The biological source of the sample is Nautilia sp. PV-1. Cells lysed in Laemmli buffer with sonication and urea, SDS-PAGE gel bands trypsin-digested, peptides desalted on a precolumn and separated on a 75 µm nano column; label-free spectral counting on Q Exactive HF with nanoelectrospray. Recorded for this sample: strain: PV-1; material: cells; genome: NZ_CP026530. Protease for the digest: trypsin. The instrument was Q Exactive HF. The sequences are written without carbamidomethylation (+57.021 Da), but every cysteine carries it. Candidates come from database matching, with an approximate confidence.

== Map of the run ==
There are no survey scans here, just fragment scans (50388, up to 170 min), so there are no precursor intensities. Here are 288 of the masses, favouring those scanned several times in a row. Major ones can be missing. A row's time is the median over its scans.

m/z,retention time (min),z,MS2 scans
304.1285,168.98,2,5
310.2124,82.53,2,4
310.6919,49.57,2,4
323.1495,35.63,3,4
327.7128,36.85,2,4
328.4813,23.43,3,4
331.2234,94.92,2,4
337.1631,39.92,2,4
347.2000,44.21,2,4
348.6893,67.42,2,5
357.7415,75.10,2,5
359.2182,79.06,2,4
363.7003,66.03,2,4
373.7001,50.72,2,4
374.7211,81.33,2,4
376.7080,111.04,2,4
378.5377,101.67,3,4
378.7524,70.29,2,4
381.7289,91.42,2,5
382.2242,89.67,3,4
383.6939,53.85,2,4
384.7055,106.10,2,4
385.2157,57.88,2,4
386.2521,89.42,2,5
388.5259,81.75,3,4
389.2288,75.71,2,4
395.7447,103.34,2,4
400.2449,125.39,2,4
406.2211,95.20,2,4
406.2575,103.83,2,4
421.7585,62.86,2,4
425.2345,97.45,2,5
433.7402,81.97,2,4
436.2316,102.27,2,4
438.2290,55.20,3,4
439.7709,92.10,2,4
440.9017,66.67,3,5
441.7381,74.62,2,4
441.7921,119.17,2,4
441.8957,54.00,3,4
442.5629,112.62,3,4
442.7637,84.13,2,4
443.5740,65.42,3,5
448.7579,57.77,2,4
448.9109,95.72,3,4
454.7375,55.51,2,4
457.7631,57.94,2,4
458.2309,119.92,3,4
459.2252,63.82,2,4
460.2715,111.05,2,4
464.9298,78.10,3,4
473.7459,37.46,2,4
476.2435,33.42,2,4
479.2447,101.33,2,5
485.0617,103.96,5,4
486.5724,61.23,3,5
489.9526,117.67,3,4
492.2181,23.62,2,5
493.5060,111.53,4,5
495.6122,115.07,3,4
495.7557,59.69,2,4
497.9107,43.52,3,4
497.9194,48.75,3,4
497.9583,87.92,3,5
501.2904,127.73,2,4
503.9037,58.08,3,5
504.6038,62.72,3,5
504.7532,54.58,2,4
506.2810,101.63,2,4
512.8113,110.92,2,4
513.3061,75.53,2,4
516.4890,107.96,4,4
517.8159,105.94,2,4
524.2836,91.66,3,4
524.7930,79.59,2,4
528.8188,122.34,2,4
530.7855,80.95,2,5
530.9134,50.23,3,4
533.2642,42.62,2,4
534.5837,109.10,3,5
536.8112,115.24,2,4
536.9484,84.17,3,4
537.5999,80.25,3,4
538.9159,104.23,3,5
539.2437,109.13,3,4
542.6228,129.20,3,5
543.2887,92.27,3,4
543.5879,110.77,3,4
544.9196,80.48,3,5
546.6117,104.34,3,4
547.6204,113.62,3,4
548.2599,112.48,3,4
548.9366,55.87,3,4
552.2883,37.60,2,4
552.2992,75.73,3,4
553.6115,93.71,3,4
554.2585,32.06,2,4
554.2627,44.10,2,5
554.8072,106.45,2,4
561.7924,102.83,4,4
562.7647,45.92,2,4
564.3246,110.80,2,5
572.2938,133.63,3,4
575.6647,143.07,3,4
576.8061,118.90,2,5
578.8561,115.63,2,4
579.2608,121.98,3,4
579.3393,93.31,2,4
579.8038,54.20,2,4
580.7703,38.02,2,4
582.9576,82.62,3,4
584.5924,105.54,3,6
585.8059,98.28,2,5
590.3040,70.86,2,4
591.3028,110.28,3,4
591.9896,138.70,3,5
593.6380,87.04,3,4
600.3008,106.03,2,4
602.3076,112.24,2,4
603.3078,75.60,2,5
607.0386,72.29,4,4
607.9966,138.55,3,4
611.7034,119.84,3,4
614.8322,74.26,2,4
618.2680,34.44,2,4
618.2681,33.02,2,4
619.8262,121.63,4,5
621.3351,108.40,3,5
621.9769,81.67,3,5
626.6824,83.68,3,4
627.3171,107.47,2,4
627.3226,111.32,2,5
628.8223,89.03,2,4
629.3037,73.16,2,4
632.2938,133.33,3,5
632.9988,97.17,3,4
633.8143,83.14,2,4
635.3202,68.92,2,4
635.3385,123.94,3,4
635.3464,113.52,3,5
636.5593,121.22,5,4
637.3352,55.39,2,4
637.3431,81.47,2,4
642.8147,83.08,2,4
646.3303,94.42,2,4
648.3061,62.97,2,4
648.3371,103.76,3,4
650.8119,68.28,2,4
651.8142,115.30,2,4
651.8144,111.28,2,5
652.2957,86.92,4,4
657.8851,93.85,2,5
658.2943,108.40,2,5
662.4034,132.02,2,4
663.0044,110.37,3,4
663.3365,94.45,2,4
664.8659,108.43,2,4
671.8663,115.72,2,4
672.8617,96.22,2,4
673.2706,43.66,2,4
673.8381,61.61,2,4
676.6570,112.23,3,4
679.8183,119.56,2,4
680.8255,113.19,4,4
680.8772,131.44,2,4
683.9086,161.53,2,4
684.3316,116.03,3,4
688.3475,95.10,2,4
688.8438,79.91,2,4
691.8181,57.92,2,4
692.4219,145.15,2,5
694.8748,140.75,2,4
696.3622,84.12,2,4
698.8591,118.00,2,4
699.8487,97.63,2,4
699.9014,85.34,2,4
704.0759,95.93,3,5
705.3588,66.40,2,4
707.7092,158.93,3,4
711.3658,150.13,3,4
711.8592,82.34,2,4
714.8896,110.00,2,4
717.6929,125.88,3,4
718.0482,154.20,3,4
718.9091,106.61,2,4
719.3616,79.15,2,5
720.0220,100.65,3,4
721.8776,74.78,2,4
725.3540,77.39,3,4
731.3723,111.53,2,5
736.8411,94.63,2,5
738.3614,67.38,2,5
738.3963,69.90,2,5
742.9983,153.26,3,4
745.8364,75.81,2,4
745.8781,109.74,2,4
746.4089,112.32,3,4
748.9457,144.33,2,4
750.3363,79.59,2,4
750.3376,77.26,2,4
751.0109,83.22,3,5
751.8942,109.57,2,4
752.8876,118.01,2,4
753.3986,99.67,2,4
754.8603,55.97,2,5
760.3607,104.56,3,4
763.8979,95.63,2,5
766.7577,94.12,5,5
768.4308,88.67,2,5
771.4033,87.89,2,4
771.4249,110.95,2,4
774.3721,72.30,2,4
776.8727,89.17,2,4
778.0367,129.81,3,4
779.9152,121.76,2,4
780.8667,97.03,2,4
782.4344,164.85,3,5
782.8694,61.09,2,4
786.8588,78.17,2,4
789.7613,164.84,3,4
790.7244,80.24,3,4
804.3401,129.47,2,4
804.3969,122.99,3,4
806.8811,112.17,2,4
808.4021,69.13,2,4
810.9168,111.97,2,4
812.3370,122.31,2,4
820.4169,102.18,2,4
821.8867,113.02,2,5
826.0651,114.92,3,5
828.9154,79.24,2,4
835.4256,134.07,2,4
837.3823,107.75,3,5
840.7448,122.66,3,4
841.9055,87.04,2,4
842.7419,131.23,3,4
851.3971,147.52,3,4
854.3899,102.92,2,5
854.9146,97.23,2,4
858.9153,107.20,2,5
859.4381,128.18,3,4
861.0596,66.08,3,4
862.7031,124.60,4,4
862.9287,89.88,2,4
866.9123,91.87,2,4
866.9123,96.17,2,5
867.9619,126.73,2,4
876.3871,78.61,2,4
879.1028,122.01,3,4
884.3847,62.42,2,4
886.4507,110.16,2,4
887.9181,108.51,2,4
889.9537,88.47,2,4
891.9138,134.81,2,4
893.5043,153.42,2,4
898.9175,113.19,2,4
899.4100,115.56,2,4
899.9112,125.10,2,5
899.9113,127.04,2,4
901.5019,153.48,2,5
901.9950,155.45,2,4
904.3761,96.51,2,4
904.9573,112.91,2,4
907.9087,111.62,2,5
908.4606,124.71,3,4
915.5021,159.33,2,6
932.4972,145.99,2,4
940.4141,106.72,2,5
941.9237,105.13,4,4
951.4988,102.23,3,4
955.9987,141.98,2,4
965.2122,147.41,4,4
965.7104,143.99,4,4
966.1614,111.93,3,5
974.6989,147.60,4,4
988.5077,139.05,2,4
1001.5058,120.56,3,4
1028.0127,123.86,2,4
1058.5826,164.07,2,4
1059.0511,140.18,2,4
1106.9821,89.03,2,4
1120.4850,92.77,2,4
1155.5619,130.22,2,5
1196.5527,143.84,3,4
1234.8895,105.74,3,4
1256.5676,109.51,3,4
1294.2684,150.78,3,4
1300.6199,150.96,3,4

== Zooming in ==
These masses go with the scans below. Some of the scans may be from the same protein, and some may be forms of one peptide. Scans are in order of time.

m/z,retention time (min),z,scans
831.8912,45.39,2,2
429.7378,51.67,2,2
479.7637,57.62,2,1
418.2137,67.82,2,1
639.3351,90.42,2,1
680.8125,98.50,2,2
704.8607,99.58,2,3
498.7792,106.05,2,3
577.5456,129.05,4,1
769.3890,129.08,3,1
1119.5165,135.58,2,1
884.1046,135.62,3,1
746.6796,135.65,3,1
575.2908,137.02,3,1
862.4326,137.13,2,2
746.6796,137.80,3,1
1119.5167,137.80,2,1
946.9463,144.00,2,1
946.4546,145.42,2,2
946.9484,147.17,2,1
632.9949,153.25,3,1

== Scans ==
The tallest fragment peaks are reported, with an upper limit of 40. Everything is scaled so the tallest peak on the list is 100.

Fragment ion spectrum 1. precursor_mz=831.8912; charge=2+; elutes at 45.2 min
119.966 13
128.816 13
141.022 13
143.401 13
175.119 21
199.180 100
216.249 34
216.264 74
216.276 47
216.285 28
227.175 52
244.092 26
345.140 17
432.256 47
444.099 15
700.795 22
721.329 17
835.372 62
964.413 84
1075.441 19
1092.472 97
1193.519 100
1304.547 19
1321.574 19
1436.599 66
Explained peaks:
y1 +R	175.119
y4 +GTV	432.256
y6 +CE	721.329
y7 +N	835.372
y8 +E	964.413
y9 +Q	1092.472
y10 +T	1193.519
y11 +Q	1321.574
y12 +D	1436.599
b2 +LI	227.175
y9-NH3	1075.441
y11-NH3	1304.547
a2	199.180
DQ internal	244.092
DQT internal	345.140
Ranking:
1) LIDQTQENCEGTVR - 99%

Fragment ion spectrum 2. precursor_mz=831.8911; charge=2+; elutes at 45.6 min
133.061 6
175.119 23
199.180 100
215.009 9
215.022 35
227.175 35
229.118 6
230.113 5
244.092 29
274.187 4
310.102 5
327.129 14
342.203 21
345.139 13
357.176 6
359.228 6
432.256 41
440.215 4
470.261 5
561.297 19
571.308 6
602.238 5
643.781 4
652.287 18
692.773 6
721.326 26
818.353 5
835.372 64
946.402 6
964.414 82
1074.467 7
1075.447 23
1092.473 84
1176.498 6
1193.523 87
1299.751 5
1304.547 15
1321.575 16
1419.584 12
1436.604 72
Same precursor as scan 1 and at about the same time. The peaks in common include that scan's y4, y6, y7, y8, y9, y10, y11 and y12.
Explained peaks:
y1 +R	175.119
y2 +V	274.187
y4 +GT	432.256
y5 +E	561.297
y6 +C	721.326
y7 +N	835.372
y8 +E	964.414
y9 +Q	1092.473
y10 +T	1193.523
y11 +Q	1321.575
y12 +D	1436.604
b2 +LI	227.175
b3 +D	342.203
b4 +Q	470.261
b5 +T	571.308
y8-H2O	946.402
y9-H2O	1074.467
y9-NH3	1075.447
y10-NH3	1176.498
y11-NH3	1304.547
y11-H2O++	652.287
y12-NH3	1419.584
a2	199.180
ID internal	229.118
QT internal	230.113
DQ internal	244.092
DQT-H2O internal	327.129
DQT internal	345.139
IDQ internal	357.176
Ranking:
1) LIDQTQENCEGTVR - 99%

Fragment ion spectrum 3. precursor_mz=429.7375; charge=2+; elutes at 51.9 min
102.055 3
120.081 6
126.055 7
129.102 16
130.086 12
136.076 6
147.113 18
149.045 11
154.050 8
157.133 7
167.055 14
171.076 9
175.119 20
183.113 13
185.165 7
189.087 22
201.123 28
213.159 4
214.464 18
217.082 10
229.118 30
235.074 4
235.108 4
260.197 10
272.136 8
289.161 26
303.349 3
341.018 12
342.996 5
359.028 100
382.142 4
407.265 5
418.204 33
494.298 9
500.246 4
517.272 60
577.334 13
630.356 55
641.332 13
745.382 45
Explained peaks:
y1 +R	175.119
y2 +N	289.161
y3 +E	418.204
y4 +V	517.272
y5 +I	630.356
y6 +D	745.382
b2 +LD	229.118
y2-NH3	272.136
y4-NH3	500.246
a2	201.123
IV-CO internal	185.165
IV internal	213.159
Imm-E	102.055
Ranking:
1) LDIVENR - 99%

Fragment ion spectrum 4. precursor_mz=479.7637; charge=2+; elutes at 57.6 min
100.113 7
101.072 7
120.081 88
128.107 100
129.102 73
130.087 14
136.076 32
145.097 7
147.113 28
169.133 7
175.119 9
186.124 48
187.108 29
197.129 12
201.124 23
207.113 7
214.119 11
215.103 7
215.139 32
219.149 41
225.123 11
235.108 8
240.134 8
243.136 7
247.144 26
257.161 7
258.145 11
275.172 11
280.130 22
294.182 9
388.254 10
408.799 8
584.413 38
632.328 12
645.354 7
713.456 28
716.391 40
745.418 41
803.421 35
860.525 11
Explained peaks: no ion series assigned
Ranking: unknown

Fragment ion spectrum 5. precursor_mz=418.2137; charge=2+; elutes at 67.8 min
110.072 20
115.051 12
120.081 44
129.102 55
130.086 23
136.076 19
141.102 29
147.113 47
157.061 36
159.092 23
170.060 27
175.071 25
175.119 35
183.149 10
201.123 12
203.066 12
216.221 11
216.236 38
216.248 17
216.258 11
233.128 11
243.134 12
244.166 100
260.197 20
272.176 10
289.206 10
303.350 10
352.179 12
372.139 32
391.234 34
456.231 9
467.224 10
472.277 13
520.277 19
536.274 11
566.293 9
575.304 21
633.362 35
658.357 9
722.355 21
Explained peaks:
y1 +K	147.113
y2 +P	244.166
y3 +F	391.234
y4 +E	520.277
y5 +L	633.362
b2 +SD	203.066
y1-H2O	129.102
y1-NH3	130.086
a2	175.071
Imm-F	120.081
Ranking:
1) SDLEFPK - 90%

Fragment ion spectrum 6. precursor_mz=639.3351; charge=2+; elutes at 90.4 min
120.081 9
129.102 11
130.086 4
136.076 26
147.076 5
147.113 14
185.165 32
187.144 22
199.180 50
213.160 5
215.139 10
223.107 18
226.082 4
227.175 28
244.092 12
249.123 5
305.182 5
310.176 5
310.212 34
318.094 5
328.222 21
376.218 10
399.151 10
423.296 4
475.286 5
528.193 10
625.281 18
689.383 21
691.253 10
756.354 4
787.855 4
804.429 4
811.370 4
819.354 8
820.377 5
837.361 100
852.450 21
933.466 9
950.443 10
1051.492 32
Explained peaks:
y1 +K	147.113
y2 +Y	310.176
y5 +GEE	625.281
y7 +PD	837.361
y8 +L	950.443
y9 +T	1051.492
b2 +II	227.175
b3 +T	328.222
y1-H2O	129.102
y1-NH3	130.086
y7-H2O	819.354
b3-H2O	310.212
b4-H2O	423.296
a2	199.180
IT-CO internal	187.144
IT internal	215.139
PDGE internal	399.151
PDGEE internal	528.193
PDGEEY internal	691.253
Imm-Y	136.076
Ranking:
1) IITLPDGEEYK - 99%

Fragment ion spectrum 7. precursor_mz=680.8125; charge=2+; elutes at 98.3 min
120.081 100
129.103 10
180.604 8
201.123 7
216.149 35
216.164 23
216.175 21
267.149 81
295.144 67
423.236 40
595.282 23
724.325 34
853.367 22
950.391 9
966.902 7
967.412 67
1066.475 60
Explained peaks:
y3 +TFR	423.236
y5 +GD	595.282
y6 +E	724.325
y7 +E	853.367
y8 +N	967.412
y9 +V	1066.475
b2 +FF	295.144
y8-NH3	950.391
a2	267.149
Imm-F	120.081
Ranking:
1) FFVNEEGDTFR - 99%

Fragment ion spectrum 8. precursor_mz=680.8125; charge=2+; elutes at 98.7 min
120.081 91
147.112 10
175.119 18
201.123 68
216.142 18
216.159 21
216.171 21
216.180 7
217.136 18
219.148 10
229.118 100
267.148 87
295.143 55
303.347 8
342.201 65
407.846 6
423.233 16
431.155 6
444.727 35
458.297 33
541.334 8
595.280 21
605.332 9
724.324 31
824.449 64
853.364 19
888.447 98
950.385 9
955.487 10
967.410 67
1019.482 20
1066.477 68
Same precursor as scan 7 and at about the same time. The peaks in common include scan 7's b2, y3, y5, y6, y7, y8 and y9.
Explained peaks:
y1 +R	175.119
y3 +TF	423.233
y5 +GD	595.280
y6 +E	724.324
y7 +E	853.364
y8 +N	967.410
y9 +V	1066.477
b2 +FF	295.143
y8-NH3	950.385
a2	267.148
Imm-F	120.081
Ranking:
1) FFVNEEGDTFR - 99%

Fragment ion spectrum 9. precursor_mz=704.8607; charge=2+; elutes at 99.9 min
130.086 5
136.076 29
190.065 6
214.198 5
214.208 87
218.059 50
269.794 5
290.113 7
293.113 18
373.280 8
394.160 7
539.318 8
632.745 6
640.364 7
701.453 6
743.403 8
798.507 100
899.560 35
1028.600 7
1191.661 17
Explained peaks:
y3 +LLK	373.280
y7	701.453
y8 +P	798.507
y9 +T	899.560
y10 +E	1028.600
y11 +Y	1191.661
b2 +GC	218.059
y1-NH3	130.086
a2	190.065
YE internal	293.113
YET internal	394.160
PGGTIL internal	539.318
Imm-Y	136.076
Ranking:
1) GCYETPGGTILLK - 99%

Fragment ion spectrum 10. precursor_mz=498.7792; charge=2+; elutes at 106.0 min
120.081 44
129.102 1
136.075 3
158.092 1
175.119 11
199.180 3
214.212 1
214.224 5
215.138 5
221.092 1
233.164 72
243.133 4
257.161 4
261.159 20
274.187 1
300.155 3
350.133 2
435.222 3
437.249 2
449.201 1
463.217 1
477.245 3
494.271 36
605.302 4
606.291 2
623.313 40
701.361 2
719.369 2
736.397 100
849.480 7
Explained peaks:
y1 +R	175.119
y2 +V	274.187
y3 +Y	437.249
y4 +G	494.271
y5 +E	623.313
y6 +I	736.397
y7 +I	849.480
b2 +FI	261.159
y1-NH3	158.092
y2-NH3	257.161
y4-NH3	477.245
y5-H2O	605.302
y5-NH3	606.291
y6-NH3	719.369
a2	233.164
IE-CO internal	215.138
GY internal	221.092
IE internal	243.133
IEG internal	300.155
EGY internal	350.133
EGYV internal	449.201
IEGY internal	463.217
Imm-F	120.081
Imm-Y	136.075
Ranking:
1) FIIEGYVR - 99%

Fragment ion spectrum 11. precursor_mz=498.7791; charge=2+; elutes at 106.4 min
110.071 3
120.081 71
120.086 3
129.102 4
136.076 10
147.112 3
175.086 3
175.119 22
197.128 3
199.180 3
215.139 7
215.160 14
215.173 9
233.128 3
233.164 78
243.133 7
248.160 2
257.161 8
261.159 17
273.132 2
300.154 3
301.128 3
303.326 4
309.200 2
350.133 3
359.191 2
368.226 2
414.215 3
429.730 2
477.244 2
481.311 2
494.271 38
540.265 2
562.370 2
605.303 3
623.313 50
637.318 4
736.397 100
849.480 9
The same precursor as scan 10 and at about the same time. The peaks in common include that scan's b2, y1, y4, y5, y6 and y7.
Explained peaks:
y1 +R	175.119
y4 +GYV	494.271
y5 +E	623.313
y6 +I	736.397
y7 +I	849.480
b2 +FI	261.159
y2-NH3	257.161
y4-NH3	477.244
y5-H2O	605.303
a2	233.164
IE-CO internal	215.139
IE internal	243.133
IEG internal	300.154
EGY internal	350.133
Imm-F	120.081
Imm-Y	136.076
Ranking:
1) FIIEGYVR - 99%

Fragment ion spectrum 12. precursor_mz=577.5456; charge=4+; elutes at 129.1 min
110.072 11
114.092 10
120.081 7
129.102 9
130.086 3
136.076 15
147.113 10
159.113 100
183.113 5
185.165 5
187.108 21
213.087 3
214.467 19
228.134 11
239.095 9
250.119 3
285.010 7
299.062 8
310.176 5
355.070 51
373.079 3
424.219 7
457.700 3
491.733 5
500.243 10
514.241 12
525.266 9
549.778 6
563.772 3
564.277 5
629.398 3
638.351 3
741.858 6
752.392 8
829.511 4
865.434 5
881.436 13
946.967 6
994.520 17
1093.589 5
Explained peaks:
y1 +K	147.113
y2 +Y	310.176
y3 +N	424.219
y4 +T	525.266
y5 +L	638.351
y6 +N	752.392
y7 +E	881.436
y8 +I	994.520
y9 +V	1093.589
y15++	865.434
y16++ +Y	946.967
b2 +SV	187.108
y1-H2O	129.102
y1-NH3	130.086
a2	159.113
LN internal	228.134
Imm-H	110.072
Imm-F	120.081
Imm-Y	136.076
Ranking:
1) SVLNYGHTFGHVIENLTNYK selected as M+1 - 99%

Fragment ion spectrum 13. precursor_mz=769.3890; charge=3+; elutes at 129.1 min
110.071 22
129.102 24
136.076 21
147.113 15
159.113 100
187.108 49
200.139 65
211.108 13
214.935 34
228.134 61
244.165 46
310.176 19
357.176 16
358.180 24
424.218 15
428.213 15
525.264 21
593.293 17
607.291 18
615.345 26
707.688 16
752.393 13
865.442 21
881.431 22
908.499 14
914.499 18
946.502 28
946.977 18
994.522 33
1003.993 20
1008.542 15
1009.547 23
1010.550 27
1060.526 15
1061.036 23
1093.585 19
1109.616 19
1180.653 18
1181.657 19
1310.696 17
Explained peaks:
y1 +K	147.113
y2 +Y	310.176
y3 +N	424.218
y4 +T	525.264
y6 +NL	752.393
y7 +E	881.431
y8 +I	994.522
y9 +V	1093.585
y15++	865.442
y16++ +Y	946.977
y17++ +N	1003.993
y18++ +L	1060.526
b2 +SV	187.108
b11++	607.291
y1-H2O	129.102
a2	159.113
LN-CO internal	200.139
LN internal	228.134
IEN internal	357.176
Imm-H	110.071
Imm-Y	136.076
y18++ 13C	1061.036
Ranking:
1) SVLNYGHTFGHVIENLTNYK - 99%

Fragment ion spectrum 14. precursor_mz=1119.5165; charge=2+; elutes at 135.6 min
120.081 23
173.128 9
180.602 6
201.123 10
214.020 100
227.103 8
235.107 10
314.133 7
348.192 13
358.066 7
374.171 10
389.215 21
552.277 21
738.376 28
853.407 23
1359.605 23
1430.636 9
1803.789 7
Explained peaks:
y3 +NQK	389.215
y4 +Y	552.277
y6 +SV	738.376
y7 +D	853.407
y11	1359.605
y12 +A	1430.636
y15 +PEF	1803.789
b2 +SL	201.123
b3 +F	348.192
a2	173.128
PE internal	227.103
FS internal	235.107
SPE internal	314.133
PEF internal	374.171
Imm-F	120.081
Ranking:
1) SLFSPEFATFEEDSVYNQK - 99%

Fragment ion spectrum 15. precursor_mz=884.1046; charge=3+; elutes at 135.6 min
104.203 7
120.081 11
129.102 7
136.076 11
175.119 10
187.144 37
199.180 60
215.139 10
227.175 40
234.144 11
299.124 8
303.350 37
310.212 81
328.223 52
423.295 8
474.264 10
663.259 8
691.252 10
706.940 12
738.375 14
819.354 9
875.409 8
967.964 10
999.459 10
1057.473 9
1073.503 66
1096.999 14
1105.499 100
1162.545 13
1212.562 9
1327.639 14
Explained peaks:
y1 +R	175.119
y4 +ALD	474.264
y6 +TY	738.375
y16++	999.459
y18++ +PD	1105.499
y20++ +TL	1212.562
b2 +II	227.175
b3 +T	328.223
y18-CH4SO++	1073.503
b3-H2O	310.212
b4-H2O	423.295
a2	199.180
IT-CO internal	187.144
IT internal	215.139
PDGEEY internal	691.252
Imm-Y	136.076
Ranking:
1) IITLPDGEEYKTM[+15.9949]EYITYALDR - 90%

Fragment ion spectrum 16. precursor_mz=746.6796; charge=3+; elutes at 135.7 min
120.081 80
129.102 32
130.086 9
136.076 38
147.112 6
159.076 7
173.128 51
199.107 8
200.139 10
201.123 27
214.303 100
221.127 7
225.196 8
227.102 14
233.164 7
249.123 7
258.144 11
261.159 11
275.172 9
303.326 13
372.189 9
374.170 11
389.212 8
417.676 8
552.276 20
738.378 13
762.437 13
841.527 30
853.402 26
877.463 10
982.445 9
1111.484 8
Same neutral mass as scan 14, at another charge and at about the same time. Recurring here: that scan's b2, y3, y4, y6 and y7.
Explained peaks:
y1 +K	147.112
y2 +Q	275.172
y3 +N	389.212
y4 +Y	552.276
y6 +SV	738.378
y7 +D	853.402
y8 +E	982.445
y9 +E	1111.484
b2 +SL	201.123
y1-H2O	129.102
y1-NH3	130.086
y2-NH3	258.144
y3-NH3	372.189
a2	173.128
PE-CO internal	199.107
TF-CO internal	221.127
PE internal	227.102
LF-CO internal	233.164
TF internal	249.123
LF internal	261.159
PEF internal	374.170
Imm-F	120.081
Imm-Y	136.076
Ranking:
1) SLFSPEFATFEEDSVYNQK - 99%

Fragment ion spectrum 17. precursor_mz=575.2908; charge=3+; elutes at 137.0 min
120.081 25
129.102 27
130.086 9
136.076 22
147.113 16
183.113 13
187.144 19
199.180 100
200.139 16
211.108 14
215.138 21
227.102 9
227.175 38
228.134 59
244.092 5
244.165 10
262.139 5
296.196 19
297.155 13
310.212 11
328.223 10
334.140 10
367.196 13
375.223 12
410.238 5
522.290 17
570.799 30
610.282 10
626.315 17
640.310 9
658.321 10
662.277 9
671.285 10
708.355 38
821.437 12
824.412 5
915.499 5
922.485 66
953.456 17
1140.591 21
Explained peaks:
y1 +K	147.113
y3 +YG	367.196
y5 +NE	610.282
y7 +TL	824.412
y8 +E	953.456
b6	658.321
y1-H2O	129.102
y1-NH3	130.086
b6-H2O	640.310
Imm-Y	136.076
Ranking:
1) M[+15.9949]TPAQILETLNEYGK - 90%

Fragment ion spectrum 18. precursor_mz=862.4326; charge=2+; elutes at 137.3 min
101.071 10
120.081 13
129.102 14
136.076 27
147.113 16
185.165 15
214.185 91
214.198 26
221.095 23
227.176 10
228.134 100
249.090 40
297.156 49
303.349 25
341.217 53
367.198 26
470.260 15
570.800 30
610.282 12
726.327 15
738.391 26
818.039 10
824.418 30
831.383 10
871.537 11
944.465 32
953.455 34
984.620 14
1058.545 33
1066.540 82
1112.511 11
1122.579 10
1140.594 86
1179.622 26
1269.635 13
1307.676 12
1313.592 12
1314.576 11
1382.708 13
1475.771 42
Same neutral mass as scan 17, at another charge and at about the same time. Shared peaks include scan 17's y1, y3, y5, y7 and y8.
Explained peaks:
y1 +K	147.113
y3 +YG	367.198
y5 +NE	610.282
y7 +TL	824.418
y8 +E	953.455
y9 +L	1066.540
y10 +I	1179.622
y11 +Q	1307.676
y13 +PA	1475.771
y13++	738.391
b2 +M[+15.9949]T	249.090
y1-H2O	129.102
a2	221.095
PAQ internal	297.156
Imm-Q	101.071
Imm-Y	136.076
Ranking:
1) M[+15.9949]TPAQILETLNEYGK - 99%

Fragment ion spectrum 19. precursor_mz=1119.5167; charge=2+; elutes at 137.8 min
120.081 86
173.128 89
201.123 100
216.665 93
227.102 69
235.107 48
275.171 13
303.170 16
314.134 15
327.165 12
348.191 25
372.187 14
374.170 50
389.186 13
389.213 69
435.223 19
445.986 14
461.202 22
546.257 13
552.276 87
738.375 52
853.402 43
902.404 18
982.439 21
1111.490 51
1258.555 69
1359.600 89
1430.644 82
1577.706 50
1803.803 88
Same precursor as scan 14, but 2 min later. The peaks in common include scan 14's b3, y3, y4, y6, y7, y11, y12 and y15.
Explained peaks:
y2 +QK	275.171
y3 +N	389.213
y4 +Y	552.276
y6 +SV	738.375
y7 +D	853.402
y8 +E	982.439
y9 +E	1111.490
y10 +F	1258.555
y11 +T	1359.600
y12 +A	1430.644
y13 +F	1577.706
y15 +PE	1803.803
y15++	902.404
b2 +SL	201.123
b3 +F	348.191
b4 +S	435.223
y3-NH3	372.187
a2	173.128
PE internal	227.102
FS internal	235.107
SPE internal	314.134
PEF internal	374.170
FSPE internal	461.202
PEFAT internal	546.257
Imm-F	120.081
Ranking:
1) SLFSPEFATFEEDSVYNQK - 99%

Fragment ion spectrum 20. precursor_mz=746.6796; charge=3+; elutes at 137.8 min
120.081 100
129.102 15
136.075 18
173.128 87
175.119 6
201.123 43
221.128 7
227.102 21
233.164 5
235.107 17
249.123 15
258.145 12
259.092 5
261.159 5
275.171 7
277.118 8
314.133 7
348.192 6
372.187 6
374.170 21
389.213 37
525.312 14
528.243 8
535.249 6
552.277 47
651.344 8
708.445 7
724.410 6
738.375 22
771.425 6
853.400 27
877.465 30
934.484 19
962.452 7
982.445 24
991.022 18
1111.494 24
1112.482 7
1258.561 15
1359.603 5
Same precursor as scan 16, but 2 min later. Recurring here: that scan's b2, y2, y3, y4, y6, y7, y8 and y9.
Explained peaks:
y2 +QK	275.171
y3 +N	389.213
y4 +Y	552.277
y5 +V	651.344
y6 +S	738.375
y7 +D	853.400
y8 +E	982.445
y9 +E	1111.494
y10 +F	1258.561
y11 +T	1359.603
b2 +SL	201.123
b3 +F	348.192
y1-H2O	129.102
y2-NH3	258.145
y3-NH3	372.187
y4-NH3	535.249
b9-H2O	962.452
a2	173.128
TF-CO internal	221.128
PE internal	227.102
LF-CO internal	233.164
FS internal	235.107
TF internal	249.123
EE internal	259.092
LF internal	261.159
EF internal	277.118
SPE internal	314.133
PEF internal	374.170
Imm-F	120.081
Imm-Y	136.075
Ranking:
1) SLFSPEFATFEEDSVYNQK - 99%

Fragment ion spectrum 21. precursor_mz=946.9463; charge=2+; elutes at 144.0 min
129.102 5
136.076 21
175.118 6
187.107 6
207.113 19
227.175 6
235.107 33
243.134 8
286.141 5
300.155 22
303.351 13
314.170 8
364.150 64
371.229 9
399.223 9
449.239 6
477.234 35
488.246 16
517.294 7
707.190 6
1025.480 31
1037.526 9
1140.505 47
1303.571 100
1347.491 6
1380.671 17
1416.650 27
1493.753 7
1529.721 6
Explained peaks:
y1 +R	175.118
y4 +SPE	488.246
y8	1025.480
y9 +N[+0.9840]	1140.505
y10 +Y	1303.571
y11 +I	1416.650
b2 +YA	235.107
b3 +E	364.150
b4 +L	477.234
a2	207.113
a4	449.239
LI internal	227.175
EL internal	243.134
AEL internal	314.170
Imm-Y	136.076
Ranking:
1) YAELIYN[+0.9840]GFWFSPER - 99%

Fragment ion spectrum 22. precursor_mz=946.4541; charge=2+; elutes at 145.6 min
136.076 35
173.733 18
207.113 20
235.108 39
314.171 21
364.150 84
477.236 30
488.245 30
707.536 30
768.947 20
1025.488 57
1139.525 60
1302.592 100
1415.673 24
Relative to scan 21, the neutral mass is about 0.98 Da lighter. The peaks in common include scan 21's b2, b3, b4, y4 and y8. Shifted by that mass: that scan's y9 to 1139.525, y10 to 1302.592, y11 to 1415.673.
Explained peaks:
y4	488.245
y8	1025.488
y9 +N	1139.525
y10 +Y	1302.592
y11 +I	1415.673
b2 +YA	235.108
b3 +E	364.150
b4 +L	477.236
a2	207.113
AEL internal	314.171
Imm-Y	136.076
Ranking:
1) YAELIYNGFWFSPER - 99%

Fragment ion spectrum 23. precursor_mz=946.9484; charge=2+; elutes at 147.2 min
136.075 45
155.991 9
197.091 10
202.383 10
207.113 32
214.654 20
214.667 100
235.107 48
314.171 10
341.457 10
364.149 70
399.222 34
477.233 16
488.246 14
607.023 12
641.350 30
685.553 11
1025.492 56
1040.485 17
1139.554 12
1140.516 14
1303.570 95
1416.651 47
The same precursor as scan 21, but 3 min later. Shared peaks include scan 21's b2, b3, b4, y4, y9, y10 and y11.
Explained peaks:
y4	488.246
y9	1140.516
y10 +Y	1303.570
y11 +I	1416.651
b2 +YA	235.107
b3 +E	364.149
b4 +L	477.233
a2	207.113
AEL internal	314.171
Imm-Y	136.075
Ranking:
1) YAELIYN[+0.9840]GFWFSPER - 99%

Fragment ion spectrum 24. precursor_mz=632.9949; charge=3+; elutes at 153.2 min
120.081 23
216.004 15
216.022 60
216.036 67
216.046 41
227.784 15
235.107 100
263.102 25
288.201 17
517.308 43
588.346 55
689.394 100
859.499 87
Explained peaks:
y2 +IR	288.201
y4 +TQ	517.308
y5 +A	588.346
y6 +T	689.394
y8 +GL	859.499
b2 +DF	263.102
a2	235.107
Imm-F	120.081
Ranking:
1) DFEGFVTEIGLTATQIR - 90%

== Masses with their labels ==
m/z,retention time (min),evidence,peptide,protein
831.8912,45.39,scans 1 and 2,LIDQTQENCEGTVR,argG
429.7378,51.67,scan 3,LDIVENR,argG
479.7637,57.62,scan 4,unknown,-
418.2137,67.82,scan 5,SDLEFPK,Uncharacterized protein (B9L769)
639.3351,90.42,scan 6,IITLPDGEEYK,aroB
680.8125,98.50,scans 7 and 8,FFVNEEGDTFR,Uncharacterized protein (B9L769)
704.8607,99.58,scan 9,GCYETPGGTILLK,argG
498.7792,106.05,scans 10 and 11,FIIEGYVR,argG
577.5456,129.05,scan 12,SVLNYGHTFGHVIENLTNYK selected as M+1,aroB
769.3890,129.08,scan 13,SVLNYGHTFGHVIENLTNYK,aroB
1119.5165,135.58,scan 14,SLFSPEFATFEEDSVYNQK,argG
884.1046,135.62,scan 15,IITLPDGEEYKTM[+15.9949]EYITYALDR,aroB
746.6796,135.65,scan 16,SLFSPEFATFEEDSVYNQK,argG
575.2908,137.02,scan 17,M[+15.9949]TPAQILETLNEYGK,argG
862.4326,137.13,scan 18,M[+15.9949]TPAQILETLNEYGK,argG
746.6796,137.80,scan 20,SLFSPEFATFEEDSVYNQK,argG
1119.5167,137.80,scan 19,SLFSPEFATFEEDSVYNQK,argG
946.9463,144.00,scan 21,YAELIYN[+0.9840]GFWFSPER,argG
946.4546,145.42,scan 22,YAELIYNGFWFSPER,argG
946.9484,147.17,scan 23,YAELIYN[+0.9840]GFWFSPER,argG
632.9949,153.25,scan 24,DFEGFVTEIGLTATQIR,MscS family inner membrane protein YnaI (B9L9Y5)

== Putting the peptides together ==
- Scans 1, 2, 3, 9, 10, 11, 14, 16, 17, 18, 19, 20, 21, 22 and 23: 7 peptides of Argininosuccinate synthase (argG, B9LA09, Nautilia profundicola). These scans cover residues 236-250, 257-263, 271-283, 308-322, 328-341, 359-377 and 390-397 of its 400 residues.
- Scans 5, 7 and 8: 2 peptides of Uncharacterized protein (NAMH_0035, B9L769, Nautilia profundicola). These scans cover residues 16-22 and 51-61 of its 72 residues.
- Scans 6, 12, 13 and 15: 3 peptides of 3-dehydroquinate synthase (aroB, B9L8D9, Nautilia profundicola). These scans cover residues 55-76 and 222-241 of its 341 residues.